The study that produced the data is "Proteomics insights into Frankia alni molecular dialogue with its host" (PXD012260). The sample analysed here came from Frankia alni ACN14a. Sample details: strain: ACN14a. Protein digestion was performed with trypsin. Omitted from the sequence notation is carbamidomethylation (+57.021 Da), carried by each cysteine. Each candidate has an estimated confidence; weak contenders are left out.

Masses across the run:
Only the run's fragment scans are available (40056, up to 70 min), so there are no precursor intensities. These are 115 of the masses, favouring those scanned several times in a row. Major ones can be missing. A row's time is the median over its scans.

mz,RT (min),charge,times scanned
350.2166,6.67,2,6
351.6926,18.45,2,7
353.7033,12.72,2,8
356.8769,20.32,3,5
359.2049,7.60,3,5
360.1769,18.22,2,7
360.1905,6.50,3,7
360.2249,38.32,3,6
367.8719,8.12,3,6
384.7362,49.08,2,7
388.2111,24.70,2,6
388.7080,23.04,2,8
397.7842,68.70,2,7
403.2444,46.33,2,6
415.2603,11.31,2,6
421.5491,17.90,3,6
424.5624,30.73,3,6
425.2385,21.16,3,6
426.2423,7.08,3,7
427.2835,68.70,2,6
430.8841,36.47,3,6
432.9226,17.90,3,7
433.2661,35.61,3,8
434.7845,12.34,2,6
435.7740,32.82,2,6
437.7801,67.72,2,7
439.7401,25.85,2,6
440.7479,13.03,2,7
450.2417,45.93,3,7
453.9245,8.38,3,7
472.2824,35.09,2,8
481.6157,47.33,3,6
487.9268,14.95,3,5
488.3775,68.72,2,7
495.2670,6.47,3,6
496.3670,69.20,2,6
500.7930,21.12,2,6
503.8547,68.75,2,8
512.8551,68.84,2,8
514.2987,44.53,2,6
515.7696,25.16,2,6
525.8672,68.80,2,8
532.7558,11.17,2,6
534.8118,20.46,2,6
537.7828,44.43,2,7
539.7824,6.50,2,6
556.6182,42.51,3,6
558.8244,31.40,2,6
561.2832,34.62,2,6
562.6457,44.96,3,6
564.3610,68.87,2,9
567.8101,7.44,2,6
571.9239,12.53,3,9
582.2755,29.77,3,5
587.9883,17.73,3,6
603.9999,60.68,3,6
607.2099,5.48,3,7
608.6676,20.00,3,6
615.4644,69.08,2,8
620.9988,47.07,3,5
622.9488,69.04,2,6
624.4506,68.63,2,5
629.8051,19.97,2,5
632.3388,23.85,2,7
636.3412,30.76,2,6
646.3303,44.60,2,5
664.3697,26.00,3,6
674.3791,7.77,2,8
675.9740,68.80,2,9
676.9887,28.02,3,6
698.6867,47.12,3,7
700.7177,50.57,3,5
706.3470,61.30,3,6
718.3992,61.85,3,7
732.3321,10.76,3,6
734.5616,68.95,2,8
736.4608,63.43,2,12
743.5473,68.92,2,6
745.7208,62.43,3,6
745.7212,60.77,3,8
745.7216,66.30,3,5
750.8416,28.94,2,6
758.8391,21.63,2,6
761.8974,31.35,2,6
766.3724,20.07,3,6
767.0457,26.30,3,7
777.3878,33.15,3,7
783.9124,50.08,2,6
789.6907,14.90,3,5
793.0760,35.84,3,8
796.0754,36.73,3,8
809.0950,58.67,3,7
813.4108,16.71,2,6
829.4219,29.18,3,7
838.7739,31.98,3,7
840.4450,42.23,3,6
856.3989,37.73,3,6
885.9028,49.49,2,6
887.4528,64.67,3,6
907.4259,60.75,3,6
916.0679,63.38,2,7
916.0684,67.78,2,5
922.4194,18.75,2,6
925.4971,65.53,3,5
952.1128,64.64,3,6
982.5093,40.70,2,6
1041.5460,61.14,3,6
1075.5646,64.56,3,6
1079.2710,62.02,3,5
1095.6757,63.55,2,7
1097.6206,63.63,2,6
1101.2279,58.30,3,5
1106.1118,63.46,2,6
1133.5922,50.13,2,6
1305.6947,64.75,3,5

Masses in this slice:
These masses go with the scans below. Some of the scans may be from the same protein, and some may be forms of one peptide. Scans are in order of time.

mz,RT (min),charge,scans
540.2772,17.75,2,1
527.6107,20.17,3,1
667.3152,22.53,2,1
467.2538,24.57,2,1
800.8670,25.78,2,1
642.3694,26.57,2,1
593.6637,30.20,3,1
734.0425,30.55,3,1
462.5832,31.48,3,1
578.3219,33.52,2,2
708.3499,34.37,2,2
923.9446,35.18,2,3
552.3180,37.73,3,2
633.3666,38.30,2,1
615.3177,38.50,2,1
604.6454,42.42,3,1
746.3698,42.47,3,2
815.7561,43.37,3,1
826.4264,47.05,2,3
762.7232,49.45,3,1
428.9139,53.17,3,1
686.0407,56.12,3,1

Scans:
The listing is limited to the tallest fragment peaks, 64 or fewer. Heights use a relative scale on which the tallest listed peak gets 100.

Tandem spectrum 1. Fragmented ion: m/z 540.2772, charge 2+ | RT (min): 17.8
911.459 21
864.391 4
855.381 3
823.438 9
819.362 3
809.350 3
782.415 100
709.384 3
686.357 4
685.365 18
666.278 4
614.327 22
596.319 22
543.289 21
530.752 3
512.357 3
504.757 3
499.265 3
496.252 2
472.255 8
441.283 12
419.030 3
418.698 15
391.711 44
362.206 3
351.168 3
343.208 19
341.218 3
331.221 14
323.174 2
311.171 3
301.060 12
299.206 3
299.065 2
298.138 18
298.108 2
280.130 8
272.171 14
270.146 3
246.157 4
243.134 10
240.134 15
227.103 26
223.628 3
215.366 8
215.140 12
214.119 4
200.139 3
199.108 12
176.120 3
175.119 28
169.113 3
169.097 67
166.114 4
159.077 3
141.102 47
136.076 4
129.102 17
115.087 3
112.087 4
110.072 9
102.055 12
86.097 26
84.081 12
Ion assignments: 175.119 -> y1; 272.171 -> y2; 343.208 -> y3; 472.255 -> y4; 543.289 -> y5; 614.327 -> y6; 685.365 -> y7; 782.415 -> y8; 391.711 -> y8^2; 911.459 -> y9; 504.757 -> y10^2; 169.097 -> b2; 298.138 -> b3; 596.319 -> y6-H2O; 280.130 -> b3-H2O; 141.102 -> a2; 270.146 -> a3; 199.108 -> internal PE-CO; 214.119 -> internal AAA; 227.103 -> internal PE; 240.134 -> internal PAA; 311.171 -> internal PAAA; 102.055 -> imm E; 112.087 -> imm R-NH3; 176.120 -> y1 iso1
Interpretation: APEPAAAEAPR (prob. 0.99)
Protein: Ribonuclease E (FRAAL1923, Q0RPG0)

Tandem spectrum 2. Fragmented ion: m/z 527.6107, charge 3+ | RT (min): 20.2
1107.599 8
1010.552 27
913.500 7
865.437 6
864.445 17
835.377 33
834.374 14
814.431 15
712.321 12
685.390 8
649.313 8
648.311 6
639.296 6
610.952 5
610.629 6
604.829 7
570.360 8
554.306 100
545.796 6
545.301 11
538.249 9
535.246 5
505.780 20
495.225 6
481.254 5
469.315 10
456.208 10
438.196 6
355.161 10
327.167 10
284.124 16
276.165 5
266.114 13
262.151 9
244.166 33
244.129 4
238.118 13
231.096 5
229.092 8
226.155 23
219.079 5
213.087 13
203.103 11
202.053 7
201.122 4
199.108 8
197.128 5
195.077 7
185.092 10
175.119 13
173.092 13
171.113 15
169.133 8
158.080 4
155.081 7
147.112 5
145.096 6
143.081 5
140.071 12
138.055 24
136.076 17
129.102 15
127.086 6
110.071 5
Ion assignments: 147.112 -> y1; 244.166 -> y2; 469.315 -> y4; 570.360 -> y5; 685.390 -> y6; 814.431 -> y7; 913.500 -> y8; 1010.552 -> y9; 505.780 -> y9^2; 1107.599 -> y10; 554.306 -> y10^2; 604.829 -> y11^2; 231.096 -> b2; 129.102 -> y1-H2O; 226.155 -> y2-H2O; 545.301 -> y10-H2O^2; 545.796 -> y10-NH3^2; 213.087 -> b2-H2O; 284.124 -> b3-H2O; 355.161 -> b4-H2O; 456.208 -> b5-H2O; 203.103 -> a2; 143.081 -> internal AA; 145.096 -> internal TA-CO; 155.081 -> internal TA-H2O; 169.133 -> internal PV-CO; 171.113 -> internal TP-CO; 173.092 -> internal TA; 197.128 -> internal PV; 199.108 -> internal TP; 244.129 -> internal TAA; 538.249 -> internal PPVED; 639.296 -> internal PPVEDT
Interpretation: ETAATPPVEDTPKPK (prob. 0.99)
Protein: Ribonuclease E (FRAAL1923, Q0RPG0)

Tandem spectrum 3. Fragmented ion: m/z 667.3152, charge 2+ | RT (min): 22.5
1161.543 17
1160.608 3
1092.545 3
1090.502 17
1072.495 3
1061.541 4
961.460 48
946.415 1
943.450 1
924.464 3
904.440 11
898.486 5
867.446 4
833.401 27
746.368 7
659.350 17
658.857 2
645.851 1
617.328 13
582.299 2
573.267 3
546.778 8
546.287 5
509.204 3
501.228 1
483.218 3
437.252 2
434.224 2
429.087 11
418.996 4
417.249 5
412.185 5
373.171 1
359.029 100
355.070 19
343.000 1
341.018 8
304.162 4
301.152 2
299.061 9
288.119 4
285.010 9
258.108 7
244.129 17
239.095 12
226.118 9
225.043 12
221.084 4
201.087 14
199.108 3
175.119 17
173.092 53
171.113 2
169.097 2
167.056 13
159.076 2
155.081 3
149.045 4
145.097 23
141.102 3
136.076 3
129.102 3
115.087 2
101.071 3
Ion assignments: 175.119 -> y1; 304.162 -> y2; 417.249 -> y3; 546.287 -> y4; 617.328 -> y5; 746.368 -> y6; 833.401 -> y7; 904.440 -> y8; 961.460 -> y9; 1090.502 -> y10; 1161.543 -> y11; 173.092 -> b2; 244.129 -> b3; 373.171 -> b4; 501.228 -> b6; 943.450 -> y9-H2O; 1072.495 -> y10-H2O; 155.081 -> b2-H2O; 226.118 -> b3-H2O; 412.185 -> b5-H2O; 483.218 -> b6-H2O; 145.097 -> a2; 159.076 -> internal AS; 201.087 -> internal AE; 258.108 -> internal AEG; 288.119 -> internal ASE
Interpretation: TAAEGASEAELER (prob. 0.99)
Protein: Ribonuclease E (FRAAL1923, Q0RPG0)

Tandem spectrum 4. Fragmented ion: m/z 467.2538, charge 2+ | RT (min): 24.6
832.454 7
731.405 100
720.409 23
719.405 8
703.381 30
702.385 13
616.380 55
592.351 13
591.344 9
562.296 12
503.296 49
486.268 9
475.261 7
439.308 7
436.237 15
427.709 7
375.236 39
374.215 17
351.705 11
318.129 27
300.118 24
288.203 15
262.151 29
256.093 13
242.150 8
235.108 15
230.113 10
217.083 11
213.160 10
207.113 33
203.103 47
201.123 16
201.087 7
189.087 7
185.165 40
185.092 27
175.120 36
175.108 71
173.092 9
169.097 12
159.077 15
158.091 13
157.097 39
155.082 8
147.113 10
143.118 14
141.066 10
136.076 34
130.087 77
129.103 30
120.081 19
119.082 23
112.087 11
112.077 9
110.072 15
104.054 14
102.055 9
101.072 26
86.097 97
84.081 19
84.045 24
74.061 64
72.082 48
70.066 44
Ion assignments: 175.120 -> y1; 262.151 -> y2; 375.236 -> y3; 503.296 -> y4; 616.380 -> y5; 731.405 -> y6; 832.454 -> y7; 203.103 -> b2; 318.129 -> b3; 158.091 -> y1-NH3; 486.268 -> y4-NH3; 185.092 -> b2-H2O; 300.118 -> b3-H2O; 74.061 -> a1; 175.108 -> a2; 189.087 -> internal TD-CO; 201.123 -> internal IS; 217.083 -> internal TD; 242.150 -> internal LQ; 84.045 -> imm Q-NH3; 86.097 -> imm L/I; 101.072 -> imm Q; 112.087 -> imm R-NH3
Interpretation: TTDLQISR (prob. 0.99)
Protein: N-methyltransferase (FRAAL0372, Q0RTQ0)

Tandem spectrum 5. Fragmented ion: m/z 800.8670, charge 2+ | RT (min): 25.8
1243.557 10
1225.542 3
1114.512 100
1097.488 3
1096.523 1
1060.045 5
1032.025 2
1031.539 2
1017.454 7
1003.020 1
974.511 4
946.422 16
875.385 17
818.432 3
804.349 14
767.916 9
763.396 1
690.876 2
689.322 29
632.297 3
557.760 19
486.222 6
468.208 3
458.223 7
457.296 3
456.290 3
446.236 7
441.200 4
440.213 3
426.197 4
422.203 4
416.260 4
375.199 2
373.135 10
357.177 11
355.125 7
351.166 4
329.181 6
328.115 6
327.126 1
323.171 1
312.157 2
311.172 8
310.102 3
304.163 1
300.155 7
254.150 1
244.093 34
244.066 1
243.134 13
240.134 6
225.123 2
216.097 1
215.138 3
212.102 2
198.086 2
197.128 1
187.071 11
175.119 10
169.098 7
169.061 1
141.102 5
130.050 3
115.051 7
Ion assignments: 175.119 -> y1; 304.163 -> y2; 375.199 -> y3; 446.236 -> y4; 632.297 -> y6; 689.322 -> y7; 804.349 -> y8; 875.385 -> y9; 946.422 -> y10; 1017.454 -> y11; 1114.512 -> y12; 557.760 -> y12^2; 1243.557 -> y13; 115.051 -> b2; 244.093 -> b3; 357.177 -> b4; 486.222 -> b5; 1225.542 -> b14; 1097.488 -> y12-NH3; 468.208 -> b5-H2O; 216.097 -> a3; 329.181 -> a4; 458.223 -> a5; 141.102 -> internal PA-CO; 169.061 -> internal GE-H2O; 169.098 -> internal PA; 187.071 -> internal GE; 215.138 -> internal EL-CO; 225.123 -> internal EL-H2O; 240.134 -> internal PAA; 243.134 -> internal EL; 300.155 -> internal GEL; 311.172 -> internal PAAA; 426.197 -> internal PAAAD
Interpretation: GGELEPAAADGGEAAER selected as M+1 (prob. 0.99)
Protein: Ribonuclease E (FRAAL1923, Q0RPG0)

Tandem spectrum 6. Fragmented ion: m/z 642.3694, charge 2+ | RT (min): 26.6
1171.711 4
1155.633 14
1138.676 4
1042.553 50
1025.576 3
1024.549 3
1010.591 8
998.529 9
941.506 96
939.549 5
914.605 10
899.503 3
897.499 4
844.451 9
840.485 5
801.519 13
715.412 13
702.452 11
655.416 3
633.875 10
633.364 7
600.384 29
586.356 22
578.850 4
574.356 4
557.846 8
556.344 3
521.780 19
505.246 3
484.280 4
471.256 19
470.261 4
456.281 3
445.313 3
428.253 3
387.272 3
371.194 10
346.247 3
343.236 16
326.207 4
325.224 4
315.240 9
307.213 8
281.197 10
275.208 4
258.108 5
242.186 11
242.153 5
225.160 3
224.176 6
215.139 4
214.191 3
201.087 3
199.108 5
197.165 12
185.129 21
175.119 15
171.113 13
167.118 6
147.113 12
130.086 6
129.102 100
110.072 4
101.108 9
Ion assignments: 175.119 -> y1; 387.272 -> y3; 600.384 -> y6; 715.412 -> y7; 844.451 -> y8; 941.506 -> y9; 471.256 -> y9^2; 1042.553 -> y10; 521.780 -> y10^2; 1155.633 -> y11; 242.186 -> b2; 343.236 -> b3; 371.194 -> b7^2; 1024.549 -> y10-H2O; 224.176 -> b2-H2O; 225.160 -> b2-NH3; 325.224 -> b3-H2O; 326.207 -> b3-NH3; 101.108 -> a1; 214.191 -> a2; 315.240 -> a3; 633.364 -> parent-H2O^2; 199.108 -> internal TP; 215.139 -> internal IT
Interpretation: KITPEDGGVIVR (prob. 0.99)
Protein: Ribonuclease E (FRAAL1923, Q0RPG0)
Probably mixed in: IGAELVKEVAKK/2 at m/z 642.90, with 147.113 -> y1; 171.113 -> b2; 275.208 -> y2; 346.247 -> y3; 445.313 -> y4; 484.280 -> b5; 574.356 -> y5; 702.452 -> y6; 801.519 -> y7; 840.485 -> b8; 914.605 -> y8; 939.549 -> b9; 1010.591 -> b10; 1171.711 -> y11

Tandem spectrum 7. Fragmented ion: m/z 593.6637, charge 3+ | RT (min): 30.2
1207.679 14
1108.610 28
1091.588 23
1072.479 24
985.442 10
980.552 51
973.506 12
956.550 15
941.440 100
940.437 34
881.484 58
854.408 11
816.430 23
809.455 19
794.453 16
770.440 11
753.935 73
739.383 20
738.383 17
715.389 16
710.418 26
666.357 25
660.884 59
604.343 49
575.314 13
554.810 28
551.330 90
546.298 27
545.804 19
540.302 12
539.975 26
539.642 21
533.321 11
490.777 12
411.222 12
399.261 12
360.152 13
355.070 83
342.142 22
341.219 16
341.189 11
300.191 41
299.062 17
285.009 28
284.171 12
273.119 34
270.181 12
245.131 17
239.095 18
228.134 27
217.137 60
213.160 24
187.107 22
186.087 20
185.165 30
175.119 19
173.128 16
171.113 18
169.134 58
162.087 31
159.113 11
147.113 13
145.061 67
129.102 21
Ion assignments: 147.113 -> y1; 284.171 -> y2; 551.330 -> y5; 666.357 -> y6; 794.453 -> y7; 881.484 -> y8; 980.552 -> y9; 490.777 -> y9^2; 1108.610 -> y10; 554.810 -> y10^2; 1207.679 -> y11; 604.343 -> y11^2; 660.884 -> y12^2; 710.418 -> y13^2; 753.935 -> y14^2; 145.061 -> b2; 273.119 -> b3; 360.152 -> b4; 129.102 -> y1-H2O; 1091.588 -> y10-NH3; 545.804 -> y10-H2O^2; 546.298 -> y10-NH3^2; 809.455 -> y15-NH3^2; 342.142 -> b4-H2O; 159.113 -> internal SV-CO; 171.113 -> internal IG; 185.165 -> internal VL-CO; 186.087 -> internal GQ; 187.107 -> internal SV; 213.160 -> internal VL; 228.134 -> internal VQ; 300.191 -> internal SVL; 341.219 -> internal LVQ; 399.261 -> internal SVLV
Interpretation: SGQSVLVQVSKDPIGHK (prob. 0.99)
Protein: Ribonuclease E (FRAAL1923, Q0RPG0)

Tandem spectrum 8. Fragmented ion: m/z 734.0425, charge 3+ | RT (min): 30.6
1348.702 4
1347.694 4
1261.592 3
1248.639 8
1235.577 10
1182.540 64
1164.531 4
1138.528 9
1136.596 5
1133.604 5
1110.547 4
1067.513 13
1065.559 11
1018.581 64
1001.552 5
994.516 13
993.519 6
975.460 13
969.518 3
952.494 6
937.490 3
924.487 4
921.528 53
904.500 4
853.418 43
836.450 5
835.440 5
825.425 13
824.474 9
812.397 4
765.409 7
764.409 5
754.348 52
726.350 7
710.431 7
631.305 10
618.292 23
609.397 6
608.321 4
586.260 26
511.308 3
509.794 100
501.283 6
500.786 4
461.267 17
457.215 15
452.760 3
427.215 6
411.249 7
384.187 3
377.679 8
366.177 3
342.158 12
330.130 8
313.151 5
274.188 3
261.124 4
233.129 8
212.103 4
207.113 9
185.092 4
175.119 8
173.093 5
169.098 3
Ion assignments: 175.119 -> y1; 274.188 -> y2; 411.249 -> y3; 710.431 -> y6; 824.474 -> y7; 921.528 -> y8; 461.267 -> y8^2; 1018.581 -> y9; 509.794 -> y9^2; 1133.604 -> y10; 1248.639 -> y11; 1347.694 -> y12; 457.215 -> b5; 586.260 -> b6; 342.158 -> b7^2; 754.348 -> b8; 377.679 -> b8^2; 853.418 -> b9; 427.215 -> b9^2; 952.494 -> b10; 1067.513 -> b11; 1182.540 -> b12; 904.500 -> y8-NH3; 452.760 -> y8-NH3^2; 1001.552 -> y9-NH3; 500.786 -> y9-H2O^2; 501.283 -> y9-NH3^2; 1164.531 -> b12-H2O; 1261.592 -> b13-H2O; 726.350 -> a8; 825.425 -> a9; 924.487 -> a10; 169.098 -> internal PA; 212.103 -> internal PN; 313.151 -> internal PNT; 330.130 -> internal VDD; 1348.702 -> y12 iso1
Interpretation: RAGGDEPAVVDDPPNTVVHVR (prob. 0.99)
Protein: Ribonuclease E (FRAAL1923, Q0RPG0)

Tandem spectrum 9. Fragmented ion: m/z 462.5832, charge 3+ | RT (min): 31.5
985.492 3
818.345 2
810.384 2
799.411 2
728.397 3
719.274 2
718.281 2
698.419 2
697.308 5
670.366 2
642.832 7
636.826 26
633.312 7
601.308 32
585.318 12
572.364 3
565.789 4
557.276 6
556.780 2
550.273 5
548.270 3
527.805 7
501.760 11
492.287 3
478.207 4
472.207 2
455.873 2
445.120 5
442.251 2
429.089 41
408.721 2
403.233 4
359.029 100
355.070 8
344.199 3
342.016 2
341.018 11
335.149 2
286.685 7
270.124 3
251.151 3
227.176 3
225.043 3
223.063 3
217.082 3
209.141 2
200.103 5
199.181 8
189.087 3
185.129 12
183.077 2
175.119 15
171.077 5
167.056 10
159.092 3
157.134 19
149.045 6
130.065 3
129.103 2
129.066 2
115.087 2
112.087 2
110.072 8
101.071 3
Ion assignments: 175.119 -> y1; 572.364 -> y4; 286.685 -> y4^2; 344.199 -> y5^2; 408.721 -> y6^2; 501.760 -> y7^2; 565.789 -> y8^2; 601.308 -> y9^2; 636.826 -> y10^2; 185.129 -> b2; 442.251 -> y3-NH3; 670.366 -> y5-NH3; 799.411 -> y6-NH3; 985.492 -> y7-NH3; 556.780 -> y8-H2O^2; 557.276 -> y8-NH3^2; 157.134 -> a2; 101.071 -> imm Q; 112.087 -> imm R-NH3; 159.092 -> imm W
Interpretation: LAAQWEDIQRR (prob. 0.99)
Protein: Ribonuclease E (FRAAL1923, Q0RPG0)

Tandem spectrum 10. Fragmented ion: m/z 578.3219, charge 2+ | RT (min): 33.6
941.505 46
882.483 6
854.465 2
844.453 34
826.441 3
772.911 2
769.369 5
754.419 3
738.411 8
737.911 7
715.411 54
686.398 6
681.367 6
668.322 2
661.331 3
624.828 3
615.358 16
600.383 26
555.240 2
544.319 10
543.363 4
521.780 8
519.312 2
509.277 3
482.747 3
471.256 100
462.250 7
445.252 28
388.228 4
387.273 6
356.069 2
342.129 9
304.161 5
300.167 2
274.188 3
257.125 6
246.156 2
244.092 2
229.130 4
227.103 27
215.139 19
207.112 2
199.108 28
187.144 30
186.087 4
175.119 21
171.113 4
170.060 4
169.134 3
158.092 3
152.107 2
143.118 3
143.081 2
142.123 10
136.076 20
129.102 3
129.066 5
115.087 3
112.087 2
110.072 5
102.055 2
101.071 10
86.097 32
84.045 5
Compared with scan 6, this peptide measures about 128.10 Da lighter. Recurring here: that scan's y1, y3, y6, y7, y8, y9, y9^2 and y10^2. Moved by the same mass: scan 6's b3 to 215.139 (b2 here).
Ion assignments: 175.119 -> y1; 274.188 -> y2; 387.273 -> y3; 543.363 -> y5; 600.383 -> y6; 715.411 -> y7; 844.453 -> y8; 941.505 -> y9; 471.256 -> y9^2; 521.780 -> y10^2; 215.139 -> b2; 769.369 -> b8; 158.092 -> y1-NH3; 826.441 -> y8-H2O; 462.250 -> y9-H2O^2; 187.144 -> a2; 171.113 -> internal TP-CO; 199.108 -> internal TP; 227.103 -> internal PE; 342.129 -> internal PED; 555.240 -> internal PEDGGV; 84.045 -> imm E-H2O; 86.097 -> imm L/I; 102.055 -> imm E; 112.087 -> imm R-NH3
Interpretation: ITPEDGGVIVR (prob. 0.99)
Protein: Ribonuclease E (FRAAL1923, Q0RPG0)
Probably mixed in: AGQLLRDQYAAVGAAAR/3 at m/z 577.65, with 129.066 -> b2; 246.156 -> y2; 257.125 -> b3; 388.228 -> y4; 445.252 -> y5; 544.319 -> y6; 615.358 -> y7; 686.398 -> y8; 754.419 -> b7; 882.483 -> b8

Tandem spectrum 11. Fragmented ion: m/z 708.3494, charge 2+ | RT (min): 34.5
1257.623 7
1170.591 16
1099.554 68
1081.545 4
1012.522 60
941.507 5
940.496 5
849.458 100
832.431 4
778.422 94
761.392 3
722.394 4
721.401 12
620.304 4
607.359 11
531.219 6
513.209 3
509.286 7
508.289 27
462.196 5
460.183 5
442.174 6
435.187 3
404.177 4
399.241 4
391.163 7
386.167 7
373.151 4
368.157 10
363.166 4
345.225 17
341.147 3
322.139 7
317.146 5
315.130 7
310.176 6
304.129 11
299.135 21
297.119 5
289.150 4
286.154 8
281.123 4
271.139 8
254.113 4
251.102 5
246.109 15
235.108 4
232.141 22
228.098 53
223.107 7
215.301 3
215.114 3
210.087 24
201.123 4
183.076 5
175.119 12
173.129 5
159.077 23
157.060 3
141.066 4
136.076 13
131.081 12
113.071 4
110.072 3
Ion assignments: 175.119 -> y1; 232.141 -> y2; 345.225 -> y3; 508.289 -> y4; 607.359 -> y5; 721.401 -> y6; 778.422 -> y7; 849.458 -> y8; 1012.522 -> y9; 1099.554 -> y10; 1170.591 -> y11; 1257.623 -> y12; 159.077 -> b2; 246.109 -> b3; 317.146 -> b4; 404.177 -> b5; 215.114 -> y2-NH3; 761.392 -> y7-NH3; 832.431 -> y8-NH3; 1081.545 -> y10-H2O; 620.304 -> y12-H2O^2; 141.066 -> b2-H2O; 228.098 -> b3-H2O; 299.135 -> b4-H2O; 386.167 -> b5-H2O; 131.081 -> a2; 289.150 -> a4; 223.107 -> internal SY-CO; 235.108 -> internal YA; 251.102 -> internal SY; 271.139 -> internal GNV; 304.129 -> internal ASY-H2O; 322.139 -> internal ASY; 136.076 -> imm Y
Interpretation: ASSASYAGNVYLGR (prob. 0.99)
Protein: Ribonuclease E (FRAAL1923, Q0RPG0)

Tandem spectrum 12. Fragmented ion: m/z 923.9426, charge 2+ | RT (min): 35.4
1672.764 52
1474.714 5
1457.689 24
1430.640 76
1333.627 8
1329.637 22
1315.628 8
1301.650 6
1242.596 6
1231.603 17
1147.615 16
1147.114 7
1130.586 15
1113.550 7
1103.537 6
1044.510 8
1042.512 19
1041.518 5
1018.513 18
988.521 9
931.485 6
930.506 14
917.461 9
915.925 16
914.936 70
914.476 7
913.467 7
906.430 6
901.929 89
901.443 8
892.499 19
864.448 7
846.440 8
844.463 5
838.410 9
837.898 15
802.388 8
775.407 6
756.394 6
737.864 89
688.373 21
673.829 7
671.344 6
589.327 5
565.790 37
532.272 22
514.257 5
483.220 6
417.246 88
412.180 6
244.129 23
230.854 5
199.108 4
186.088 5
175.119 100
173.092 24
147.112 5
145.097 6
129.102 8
Relative to scan 3, the neutral mass is about 513.25 Da heavier. Shared peaks include that scan's b2, b3, y1 and y3. Moved by the same mass: that scan's y5 to 1130.586 (y9 here), y9 to 1474.714 (y13 here).
Ion assignments: 175.119 -> y1; 417.246 -> y3; 532.272 -> y4; 688.373 -> y5; 930.506 -> y7; 1130.586 -> y9; 565.790 -> y9^2; 673.829 -> y11^2; 1474.714 -> y13; 737.864 -> y13^2; 802.388 -> y14^2; 837.898 -> y15^2; 173.092 -> b2; 244.129 -> b3; 1315.628 -> b13; 1430.640 -> b14; 1672.764 -> b16; 514.257 -> y4-H2O; 671.344 -> y5-NH3; 913.467 -> y7-NH3; 1041.518 -> y8-H2O; 1042.512 -> y8-NH3; 1113.550 -> y9-NH3; 1242.596 -> y10-NH3; 1329.637 -> y11-NH3; 1457.689 -> y13-NH3; 412.180 -> b5-H2O; 483.220 -> b6-H2O; 145.097 -> a2; 914.936 -> parent-H2O^2; 914.476 -> y7-NH3 iso1
Interpretation: TAAEGASEAELERDIER (prob. 0.99)
Protein: Ribonuclease E (FRAAL1923, Q0RPG0)

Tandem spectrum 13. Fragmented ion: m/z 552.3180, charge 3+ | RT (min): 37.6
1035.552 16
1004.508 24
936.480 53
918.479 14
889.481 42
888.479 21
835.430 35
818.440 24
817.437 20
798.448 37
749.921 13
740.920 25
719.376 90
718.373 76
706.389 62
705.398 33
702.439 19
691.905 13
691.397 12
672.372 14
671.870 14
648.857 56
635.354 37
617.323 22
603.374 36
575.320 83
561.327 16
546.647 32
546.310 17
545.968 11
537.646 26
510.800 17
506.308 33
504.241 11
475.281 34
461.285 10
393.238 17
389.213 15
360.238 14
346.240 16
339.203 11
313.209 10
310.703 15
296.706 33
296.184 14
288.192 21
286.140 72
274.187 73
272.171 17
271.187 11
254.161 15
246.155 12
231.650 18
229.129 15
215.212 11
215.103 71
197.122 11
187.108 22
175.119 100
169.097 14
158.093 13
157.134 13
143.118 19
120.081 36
Ion assignments: 175.119 -> y1; 246.155 -> y2; 506.308 -> y4; 635.354 -> y5; 706.389 -> y6; 835.430 -> y7; 936.480 -> y8; 1035.552 -> y9; 671.870 -> y12^2; 749.921 -> y13^2; 313.209 -> b2; 254.161 -> b4^2; 310.703 -> b5^2; 360.238 -> b6^2; 475.281 -> b8^2; 510.800 -> b9^2; 575.320 -> b10^2; 648.857 -> b11^2; 705.398 -> b12^2; 740.920 -> b13^2; 158.093 -> y1-NH3; 229.129 -> y2-NH3; 296.184 -> b2-NH3; 393.238 -> b3-NH3; 197.122 -> b3-NH3^2; 603.374 -> b5-NH3; 702.439 -> b6-NH3; 546.310 -> parent-H2O^3; 546.647 -> parent-NH3^3; 120.081 -> imm F; 672.372 -> y12^2 iso1
Interpretation: RRPPIVTEAEFLAR (prob. 0.99)
Protein: Ribonuclease E (FRAAL1923, Q0RPG0)
Probably mixed in: VDAVTLDDVR/2 at m/z 551.79, with 215.103 -> b2; 274.187 -> y2; 286.140 -> b3; 389.213 -> y3; 504.241 -> y4; 617.323 -> y5; 718.373 -> y6; 817.437 -> y7; 888.479 -> y8

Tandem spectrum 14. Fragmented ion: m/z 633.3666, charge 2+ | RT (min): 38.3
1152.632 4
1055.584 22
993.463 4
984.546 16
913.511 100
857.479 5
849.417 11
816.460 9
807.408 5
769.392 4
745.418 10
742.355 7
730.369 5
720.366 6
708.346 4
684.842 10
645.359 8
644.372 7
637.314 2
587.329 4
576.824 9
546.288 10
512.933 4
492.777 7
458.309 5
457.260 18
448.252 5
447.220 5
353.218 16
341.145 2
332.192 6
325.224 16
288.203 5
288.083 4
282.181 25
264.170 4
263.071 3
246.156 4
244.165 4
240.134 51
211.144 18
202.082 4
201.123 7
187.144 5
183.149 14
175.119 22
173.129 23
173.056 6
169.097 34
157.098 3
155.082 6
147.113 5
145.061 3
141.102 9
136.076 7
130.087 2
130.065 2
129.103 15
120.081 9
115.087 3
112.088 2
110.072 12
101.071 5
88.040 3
Ion assignments: 175.119 -> y1; 246.156 -> y2; 458.309 -> y4; 644.372 -> y6; 745.418 -> y7; 816.460 -> y8; 913.511 -> y9; 457.260 -> y9^2; 984.546 -> y10; 492.777 -> y10^2; 1055.584 -> y11; 1152.632 -> y12; 576.824 -> y12^2; 211.144 -> b2; 282.181 -> b3; 353.218 -> b4; 448.252 -> y9-H2O^2; 264.170 -> b3-H2O; 183.149 -> a2; 325.224 -> a4; 141.102 -> internal PA-CO; 169.097 -> internal PA; 240.134 -> internal PAA; 112.088 -> imm R-NH3
Interpretation: LPAAPATGELVAR (prob. 0.99)
Protein: Homoserine kinase (thrB, Q0RD97)

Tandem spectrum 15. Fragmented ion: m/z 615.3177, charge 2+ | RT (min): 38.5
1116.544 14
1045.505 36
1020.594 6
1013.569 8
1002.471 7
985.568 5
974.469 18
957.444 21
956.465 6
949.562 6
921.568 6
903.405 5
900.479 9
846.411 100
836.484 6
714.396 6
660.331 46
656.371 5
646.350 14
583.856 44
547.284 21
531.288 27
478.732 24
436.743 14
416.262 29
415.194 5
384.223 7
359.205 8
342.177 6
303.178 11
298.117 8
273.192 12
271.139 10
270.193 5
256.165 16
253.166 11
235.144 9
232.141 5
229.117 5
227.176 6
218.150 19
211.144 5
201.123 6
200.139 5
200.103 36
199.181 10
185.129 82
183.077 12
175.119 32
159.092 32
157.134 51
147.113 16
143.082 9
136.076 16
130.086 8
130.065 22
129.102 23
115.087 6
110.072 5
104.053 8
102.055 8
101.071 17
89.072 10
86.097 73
Compared with scan 9, the neutral mass is about 156.11 Da lighter. Recurring here: scan 9's b2 and y1. Moved by the same mass: that scan's y4 to 416.262 (y3 here).
Ion assignments: 175.119 -> y1; 303.178 -> y2; 416.262 -> y3; 531.288 -> y4; 660.331 -> y5; 846.411 -> y6; 974.469 -> y7; 1045.505 -> y8; 1116.544 -> y9; 185.129 -> b2; 256.165 -> b3; 384.223 -> b4; 415.194 -> y6-NH3^2; 956.465 -> y7-H2O; 957.444 -> y7-NH3; 478.732 -> y7-H2O^2; 157.134 -> a2; 115.087 -> internal AA-CO; 143.082 -> internal AA; 200.103 -> internal AQ; 201.123 -> internal DI-CO; 229.117 -> internal DI; 271.139 -> internal AAQ; 86.097 -> imm L/I; 101.071 -> imm Q; 102.055 -> imm E; 159.092 -> imm W
Interpretation: LAAQWEDIQR (prob. 0.99)
Protein: Ribonuclease E (FRAAL1923, Q0RPG0)

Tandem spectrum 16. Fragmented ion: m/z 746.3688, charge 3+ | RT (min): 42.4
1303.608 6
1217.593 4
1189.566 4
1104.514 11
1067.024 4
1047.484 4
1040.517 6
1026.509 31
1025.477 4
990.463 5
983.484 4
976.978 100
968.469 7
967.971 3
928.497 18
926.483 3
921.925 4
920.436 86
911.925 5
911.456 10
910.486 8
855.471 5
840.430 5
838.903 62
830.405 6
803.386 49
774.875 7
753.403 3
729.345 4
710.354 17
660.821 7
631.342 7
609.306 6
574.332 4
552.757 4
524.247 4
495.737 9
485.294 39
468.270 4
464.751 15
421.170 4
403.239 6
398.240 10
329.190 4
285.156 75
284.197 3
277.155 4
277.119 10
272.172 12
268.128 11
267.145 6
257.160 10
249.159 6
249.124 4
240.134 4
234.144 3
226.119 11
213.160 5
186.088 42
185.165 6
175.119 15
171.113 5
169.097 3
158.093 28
Ion assignments: 175.119 -> y1; 272.172 -> y2; 485.294 -> y4; 928.497 -> y9; 464.751 -> y9^2; 660.821 -> y12^2; 710.354 -> y13^2; 774.875 -> y14^2; 803.386 -> y15^2; 838.903 -> y16^2; 920.436 -> y17^2; 976.978 -> y18^2; 1026.509 -> y19^2; 186.088 -> b2; 285.156 -> b3; 398.240 -> b4; 468.270 -> y4-NH3; 753.403 -> y7-NH3; 840.430 -> y8-NH3; 910.486 -> y9-H2O; 1189.566 -> y11-NH3; 1303.608 -> y12-NH3; 911.925 -> y17-NH3^2; 967.971 -> y18-H2O^2; 968.469 -> y18-NH3^2; 267.145 -> b3-H2O; 268.128 -> b3-NH3; 158.093 -> a2; 257.160 -> a3; 171.113 -> internal AV; 185.165 -> internal VL-CO; 213.160 -> internal VL; 249.159 -> internal LY-CO; 277.155 -> internal LY; 284.197 -> internal AVL; 421.170 -> internal YAGE
Interpretation: NAVLYAGEVNYDASGLDGRPR (prob. 0.99)
Protein: Ribonuclease E (FRAAL1923, Q0RPG0)
Probably mixed in: FEIGGPM(+15.99)GDAGLTGR/2 at m/z 747.36, with 277.119 -> b2; 574.332 -> y6; 990.463 -> y10; 1047.484 -> y11; 1104.514 -> y12; 1217.593 -> y13

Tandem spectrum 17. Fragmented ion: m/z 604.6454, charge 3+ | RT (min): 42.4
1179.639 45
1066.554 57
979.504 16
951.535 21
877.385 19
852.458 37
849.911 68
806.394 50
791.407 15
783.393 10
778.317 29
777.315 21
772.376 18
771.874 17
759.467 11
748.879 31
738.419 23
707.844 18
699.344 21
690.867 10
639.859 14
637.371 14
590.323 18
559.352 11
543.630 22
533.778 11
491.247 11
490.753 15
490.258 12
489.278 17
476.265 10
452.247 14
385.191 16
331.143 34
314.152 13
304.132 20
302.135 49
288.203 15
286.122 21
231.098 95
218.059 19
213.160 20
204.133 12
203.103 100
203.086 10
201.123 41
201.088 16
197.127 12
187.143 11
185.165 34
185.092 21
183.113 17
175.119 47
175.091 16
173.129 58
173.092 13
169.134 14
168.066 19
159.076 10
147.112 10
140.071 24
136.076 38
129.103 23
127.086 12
Ion assignments: 147.112 -> y1; 204.133 -> y2; 452.247 -> y4; 637.371 -> y6; 738.419 -> y7; 852.458 -> y8; 951.535 -> y9; 476.265 -> y9^2; 1066.554 -> y10; 533.778 -> y10^2; 1179.639 -> y11; 590.323 -> y11^2; 639.859 -> y12^2; 791.407 -> y15^2; 231.098 -> b2; 302.135 -> b3; 129.103 -> y1-H2O; 203.103 -> a2; 286.122 -> internal AMT-H2O; 304.132 -> internal AMT
Interpretation: TEAMTVIDVNTGKFTGK (prob. 0.99)
Protein: Ribonuclease E (FRAAL1923, Q0RPG0)

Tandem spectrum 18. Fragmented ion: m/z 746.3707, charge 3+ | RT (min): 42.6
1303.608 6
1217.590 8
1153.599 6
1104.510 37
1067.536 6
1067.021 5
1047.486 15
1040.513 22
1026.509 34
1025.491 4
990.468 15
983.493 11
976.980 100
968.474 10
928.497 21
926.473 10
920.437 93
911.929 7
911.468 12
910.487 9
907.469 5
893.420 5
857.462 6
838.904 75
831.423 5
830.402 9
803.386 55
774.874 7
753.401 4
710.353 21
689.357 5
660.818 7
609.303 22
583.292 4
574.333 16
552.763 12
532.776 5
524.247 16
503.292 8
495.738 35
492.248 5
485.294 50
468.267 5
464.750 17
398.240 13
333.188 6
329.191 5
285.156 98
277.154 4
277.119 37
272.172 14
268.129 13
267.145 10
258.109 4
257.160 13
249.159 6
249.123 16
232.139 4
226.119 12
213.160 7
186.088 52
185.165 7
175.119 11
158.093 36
The same precursor as scan 16 and at about the same time. Recurring here: scan 16's y12^2, y13^2, y14^2, y15^2, y16^2, y17^2, y18^2 and y19^2.
Ion assignments: 175.119 -> y1; 272.172 -> y2; 485.294 -> y4; 857.462 -> y8; 928.497 -> y9; 464.750 -> y9^2; 660.818 -> y12^2; 710.353 -> y13^2; 774.874 -> y14^2; 803.386 -> y15^2; 838.904 -> y16^2; 920.437 -> y17^2; 976.980 -> y18^2; 1026.509 -> y19^2; 186.088 -> b2; 285.156 -> b3; 398.240 -> b4; 689.357 -> b7; 468.267 -> y4-NH3; 583.292 -> y5-NH3; 753.401 -> y7-NH3; 910.487 -> y9-H2O; 911.468 -> y9-NH3; 1303.608 -> y12-NH3; 911.929 -> y17-NH3^2; 267.145 -> b3-H2O; 268.129 -> b3-NH3; 158.093 -> a2; 257.160 -> a3; 185.165 -> internal VL-CO; 213.160 -> internal VL; 249.159 -> internal LY-CO; 258.109 -> internal AGE; 277.154 -> internal LY
Interpretation: NAVLYAGEVNYDASGLDGRPR (prob. 0.99)
Protein: Ribonuclease E (FRAAL1923, Q0RPG0)
Probably mixed in: FEIGGPM(+15.99)GDAGLTGR/2 at m/z 747.36, with 232.139 -> y2; 277.119 -> b2; 333.188 -> y3; 503.292 -> y5; 574.333 -> y6; 893.420 -> y9; 990.468 -> y10; 1047.486 -> y11; 1104.510 -> y12; 1217.590 -> y13

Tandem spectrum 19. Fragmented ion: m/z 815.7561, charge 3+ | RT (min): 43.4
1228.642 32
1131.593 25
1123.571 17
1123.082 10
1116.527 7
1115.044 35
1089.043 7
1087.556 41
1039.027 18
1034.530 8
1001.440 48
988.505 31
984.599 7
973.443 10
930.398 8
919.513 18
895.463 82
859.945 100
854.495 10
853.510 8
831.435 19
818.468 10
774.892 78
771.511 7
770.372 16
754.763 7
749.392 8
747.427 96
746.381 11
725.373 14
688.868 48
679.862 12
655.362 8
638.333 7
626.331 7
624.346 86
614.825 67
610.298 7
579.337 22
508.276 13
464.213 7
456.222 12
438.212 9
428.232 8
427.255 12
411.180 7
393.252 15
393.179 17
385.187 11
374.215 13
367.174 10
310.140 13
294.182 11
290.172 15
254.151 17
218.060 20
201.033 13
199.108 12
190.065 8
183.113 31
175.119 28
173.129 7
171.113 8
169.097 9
Ion assignments: 175.119 -> y1; 427.255 -> y8^2; 624.346 -> y12^2; 688.868 -> y13^2; 746.381 -> y14^2; 774.892 -> y15^2; 831.435 -> y16^2; 859.945 -> y17^2; 895.463 -> y18^2; 988.505 -> y19^2; 1039.027 -> y20^2; 1087.556 -> y21^2; 725.373 -> y21^3; 1123.082 -> y22^2; 679.862 -> y13-H2O^2; 183.113 -> b2-H2O; 254.151 -> b3-H2O; 638.333 -> b6-H2O; 173.129 -> a2; 169.097 -> internal AP; 171.113 -> internal GI; 199.108 -> internal PT; 367.174 -> internal PTW-H2O; 385.187 -> internal PTW; 428.232 -> internal WAGI; 456.222 -> internal APTW; 626.331 -> internal PTWAGI
Interpretation: VTAPTWAGIGDEPPAEPVSRPAAR (prob. 0.99)
Protein: Ribonuclease E (FRAAL1923, Q0RPG0)
Probably mixed in: GCPPVVDFDCAPPDTAPAPVAHR/3 at m/z 816.05, with 218.060 -> b2; 579.337 -> y5; 610.298 -> b6; 747.427 -> y7; 818.468 -> y8; 919.513 -> y9; 1131.593 -> y11; 1228.642 -> y12

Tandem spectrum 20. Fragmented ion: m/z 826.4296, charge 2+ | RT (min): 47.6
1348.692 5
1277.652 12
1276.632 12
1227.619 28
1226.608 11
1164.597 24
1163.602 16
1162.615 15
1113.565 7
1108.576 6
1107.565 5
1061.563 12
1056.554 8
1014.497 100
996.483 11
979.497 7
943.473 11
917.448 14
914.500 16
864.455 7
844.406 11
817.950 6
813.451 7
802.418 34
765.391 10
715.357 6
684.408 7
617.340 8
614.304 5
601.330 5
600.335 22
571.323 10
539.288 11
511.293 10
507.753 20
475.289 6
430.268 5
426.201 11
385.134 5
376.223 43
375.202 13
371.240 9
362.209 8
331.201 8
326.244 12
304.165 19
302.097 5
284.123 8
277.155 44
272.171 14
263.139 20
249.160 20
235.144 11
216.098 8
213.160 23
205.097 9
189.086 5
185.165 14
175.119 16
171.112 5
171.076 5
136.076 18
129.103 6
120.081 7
Ion assignments: 175.119 -> y1; 617.340 -> y6; 802.418 -> y8; 917.448 -> y9; 1014.497 -> y10; 507.753 -> y10^2; 1113.565 -> y11; 1276.632 -> y12; 277.155 -> b2; 376.223 -> b3; 539.288 -> b4; 996.483 -> y10-H2O; 249.160 -> a2; 511.293 -> a4; 171.112 -> internal GI; 185.165 -> internal LV-CO; 213.160 -> internal LV; 235.144 -> internal VY-CO; 263.139 -> internal VY; 362.209 -> internal VYV; 475.289 -> internal LVYV; 136.076 -> imm Y
Interpretation: YLVYVPDGQNAGISR (prob. 0.99)
Protein: Ribonuclease E (FRAAL1923, Q0RPG0)

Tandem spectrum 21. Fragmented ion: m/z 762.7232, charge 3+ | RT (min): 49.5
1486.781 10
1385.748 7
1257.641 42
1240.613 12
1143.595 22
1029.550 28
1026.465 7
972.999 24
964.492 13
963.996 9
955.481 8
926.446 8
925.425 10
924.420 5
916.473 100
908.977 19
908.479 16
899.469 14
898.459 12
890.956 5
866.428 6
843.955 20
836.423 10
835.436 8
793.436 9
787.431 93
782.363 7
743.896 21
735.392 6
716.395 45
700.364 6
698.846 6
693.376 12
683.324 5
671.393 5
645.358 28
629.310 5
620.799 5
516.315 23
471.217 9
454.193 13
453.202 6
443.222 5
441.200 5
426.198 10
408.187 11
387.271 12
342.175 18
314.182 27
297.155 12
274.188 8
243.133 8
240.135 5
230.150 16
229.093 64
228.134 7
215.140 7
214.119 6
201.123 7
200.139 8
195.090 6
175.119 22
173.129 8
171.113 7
Ion assignments: 175.119 -> y1; 274.188 -> y2; 387.271 -> y3; 516.315 -> y4; 645.358 -> y5; 716.395 -> y6; 787.431 -> y7; 916.473 -> y8; 1029.550 -> y9; 1143.595 -> y10; 1257.641 -> y11; 1385.748 -> y12; 693.376 -> y12^2; 1486.781 -> y13; 743.896 -> y13^2; 793.436 -> y14^2; 843.955 -> y15^2; 908.479 -> y16^2; 972.999 -> y17^2; 229.093 -> b3; 342.175 -> b4; 471.217 -> b5; 629.310 -> b12^2; 314.182 -> y5-H2O^2; 898.459 -> y8-H2O; 1240.613 -> y11-NH3; 735.392 -> y13-NH3^2; 835.436 -> y15-NH3^2; 899.469 -> y16-H2O^2; 963.996 -> y17-H2O^2; 964.492 -> y17-NH3^2; 454.193 -> b5-NH3; 782.363 -> b8-H2O; 620.799 -> b12-NH3^2; 443.222 -> a5; 173.129 -> internal TV-CO; 200.139 -> internal NL-CO; 201.123 -> internal TV; 215.140 -> internal LE-CO; 228.134 -> internal NL; 230.150 -> internal TK; 243.133 -> internal LE; 908.977 -> y16^2 iso1
Interpretation: GGNLEETVTKNNLEAAEEIVR (prob. 0.99)
Protein: Ribonuclease E (FRAAL1923, Q0RPG0)

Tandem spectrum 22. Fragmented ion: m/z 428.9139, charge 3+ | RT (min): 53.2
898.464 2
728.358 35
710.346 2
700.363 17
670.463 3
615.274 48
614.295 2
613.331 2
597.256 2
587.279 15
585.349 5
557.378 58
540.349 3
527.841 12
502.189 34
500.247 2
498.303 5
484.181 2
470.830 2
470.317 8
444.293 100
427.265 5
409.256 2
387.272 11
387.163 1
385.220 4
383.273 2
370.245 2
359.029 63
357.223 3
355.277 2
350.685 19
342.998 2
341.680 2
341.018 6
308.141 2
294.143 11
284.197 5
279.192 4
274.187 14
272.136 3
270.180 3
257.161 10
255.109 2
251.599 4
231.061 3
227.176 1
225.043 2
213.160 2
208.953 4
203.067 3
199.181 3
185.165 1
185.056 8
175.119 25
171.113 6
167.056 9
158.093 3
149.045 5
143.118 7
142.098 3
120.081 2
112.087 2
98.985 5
Ion assignments: 175.119 -> y1; 274.187 -> y2; 387.272 -> y3; 444.293 -> y4; 557.378 -> y5; 279.192 -> y5^2; 670.463 -> y6; 527.841 -> y9^2; 585.349 -> y10^2; 231.061 -> b2; 502.189 -> b4; 251.599 -> b4^2; 615.274 -> b5; 308.141 -> b5^2; 728.358 -> b6; 898.464 -> b8; 158.093 -> y1-NH3; 257.161 -> y2-NH3; 370.245 -> y3-NH3; 427.265 -> y4-NH3; 540.349 -> y5-NH3; 484.181 -> b4-H2O; 710.346 -> b6-H2O; 203.067 -> a2; 587.279 -> a5; 700.363 -> a6; 143.118 -> internal LG-CO; 171.113 -> internal LG; 185.165 -> internal LV-CO; 199.181 -> internal LI-CO; 213.160 -> internal LV; 227.176 -> internal LI; 270.180 -> internal GLV; 272.136 -> internal DR; 284.197 -> internal ILG; 385.220 -> internal DRL; 387.163 -> internal DDR; 498.303 -> internal DRLI; 500.247 -> internal DDRL; 112.087 -> imm R-NH3
Interpretation: DDDRLILGLVR (prob. 0.95); or DDRDLILGLVR (prob. 0.05)
Protein: N-methyltransferase (FRAAL0372, Q0RTQ0)

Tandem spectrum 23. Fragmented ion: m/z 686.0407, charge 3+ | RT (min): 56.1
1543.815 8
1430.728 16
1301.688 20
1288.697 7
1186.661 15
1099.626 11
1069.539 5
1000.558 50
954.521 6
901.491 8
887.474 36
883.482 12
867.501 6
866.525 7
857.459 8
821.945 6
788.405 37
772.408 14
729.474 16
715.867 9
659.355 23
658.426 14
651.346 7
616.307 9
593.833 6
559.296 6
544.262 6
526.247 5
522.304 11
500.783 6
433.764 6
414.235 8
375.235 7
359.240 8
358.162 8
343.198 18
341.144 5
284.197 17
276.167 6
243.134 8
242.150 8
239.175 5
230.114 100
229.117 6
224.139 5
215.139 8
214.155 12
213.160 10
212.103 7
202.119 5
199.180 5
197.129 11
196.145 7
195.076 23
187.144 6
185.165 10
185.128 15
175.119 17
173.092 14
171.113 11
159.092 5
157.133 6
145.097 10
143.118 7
Ion assignments: 175.119 -> y1; 276.167 -> y2; 375.235 -> y3; 522.304 -> y4; 788.405 -> y6; 887.474 -> y7; 1000.558 -> y8; 500.783 -> y8^2; 1099.626 -> y9; 1186.661 -> y10; 593.833 -> y10^2; 1301.688 -> y11; 651.346 -> y11^2; 1430.728 -> y12; 715.867 -> y12^2; 1543.815 -> y13; 772.408 -> y13^2; 821.945 -> y14^2; 857.459 -> y15^2; 230.114 -> b2; 343.198 -> b3; 414.235 -> b4; 212.103 -> b2-H2O; 202.119 -> a2; 143.118 -> internal AV-CO; 157.133 -> internal IA-CO; 171.113 -> internal AV; 185.128 -> internal IA; 185.165 -> internal VL-CO; 213.160 -> internal VL; 214.155 -> internal QI-CO; 215.139 -> internal LE-CO; 229.117 -> internal VE; 242.150 -> internal QI; 243.134 -> internal LE; 284.197 -> internal IAV; 358.162 -> internal LED
Interpretation: TQIAVLEDSVLVEHFVTR (prob. 0.99)
Protein: Ribonuclease E (FRAAL1923, Q0RPG0)

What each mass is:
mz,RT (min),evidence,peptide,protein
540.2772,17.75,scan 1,APEPAAAEAPR,Ribonuclease E (Q0RPG0)
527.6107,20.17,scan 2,ETAATPPVEDTPKPK,Ribonuclease E (Q0RPG0)
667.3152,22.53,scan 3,TAAEGASEAELER,Ribonuclease E (Q0RPG0)
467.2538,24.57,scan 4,TTDLQISR,N-methyltransferase (Q0RTQ0)
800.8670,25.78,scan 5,GGELEPAAADGGEAAER selected as M+1,Ribonuclease E (Q0RPG0)
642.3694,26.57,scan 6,KITPEDGGVIVR,Ribonuclease E (Q0RPG0)
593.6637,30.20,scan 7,SGQSVLVQVSKDPIGHK,Ribonuclease E (Q0RPG0)
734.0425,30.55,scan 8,RAGGDEPAVVDDPPNTVVHVR,Ribonuclease E (Q0RPG0)
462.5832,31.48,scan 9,LAAQWEDIQRR,Ribonuclease E (Q0RPG0)
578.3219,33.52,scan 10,ITPEDGGVIVR,Ribonuclease E (Q0RPG0)
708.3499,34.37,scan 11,ASSASYAGNVYLGR,Ribonuclease E (Q0RPG0)
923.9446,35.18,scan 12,TAAEGASEAELERDIER,Ribonuclease E (Q0RPG0)
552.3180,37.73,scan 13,RRPPIVTEAEFLAR,Ribonuclease E (Q0RPG0)
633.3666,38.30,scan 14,LPAAPATGELVAR,thrB
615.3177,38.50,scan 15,LAAQWEDIQR,Ribonuclease E (Q0RPG0)
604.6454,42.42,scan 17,TEAMTVIDVNTGKFTGK,Ribonuclease E (Q0RPG0)
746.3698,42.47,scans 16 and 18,NAVLYAGEVNYDASGLDGRPR,Ribonuclease E (Q0RPG0)
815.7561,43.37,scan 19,VTAPTWAGIGDEPPAEPVSRPAAR,Ribonuclease E (Q0RPG0)
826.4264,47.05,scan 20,YLVYVPDGQNAGISR,Ribonuclease E (Q0RPG0)
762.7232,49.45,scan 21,GGNLEETVTKNNLEAAEEIVR,Ribonuclease E (Q0RPG0)
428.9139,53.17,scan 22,DDDRLILGLVR,N-methyltransferase (Q0RTQ0)
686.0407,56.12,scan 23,TQIAVLEDSVLVEHFVTR,Ribonuclease E (Q0RPG0)

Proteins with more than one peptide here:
- Scans 1, 2, 3, 5, 6, 7, 8, 9, 10, 11, 12, 13, 15, 16, 17, 18, 19, 20, 21 and 23: 19 peptides of Ribonuclease E (FRAAL1923, Q0RPG0). These scans cover residues 231-245, 485-508, 518-528, 645-661, 686-706, 740-753, 770-801, 821-841, 849-865, 879-893, 909-948 and 1046-1083 of its 1373 residues.
- Scans 4 and 22: 2 peptides of N-methyltransferase (FRAAL0372, Q0RTQ0). These scans cover residues 27-37 and 212-219 of its 242 residues.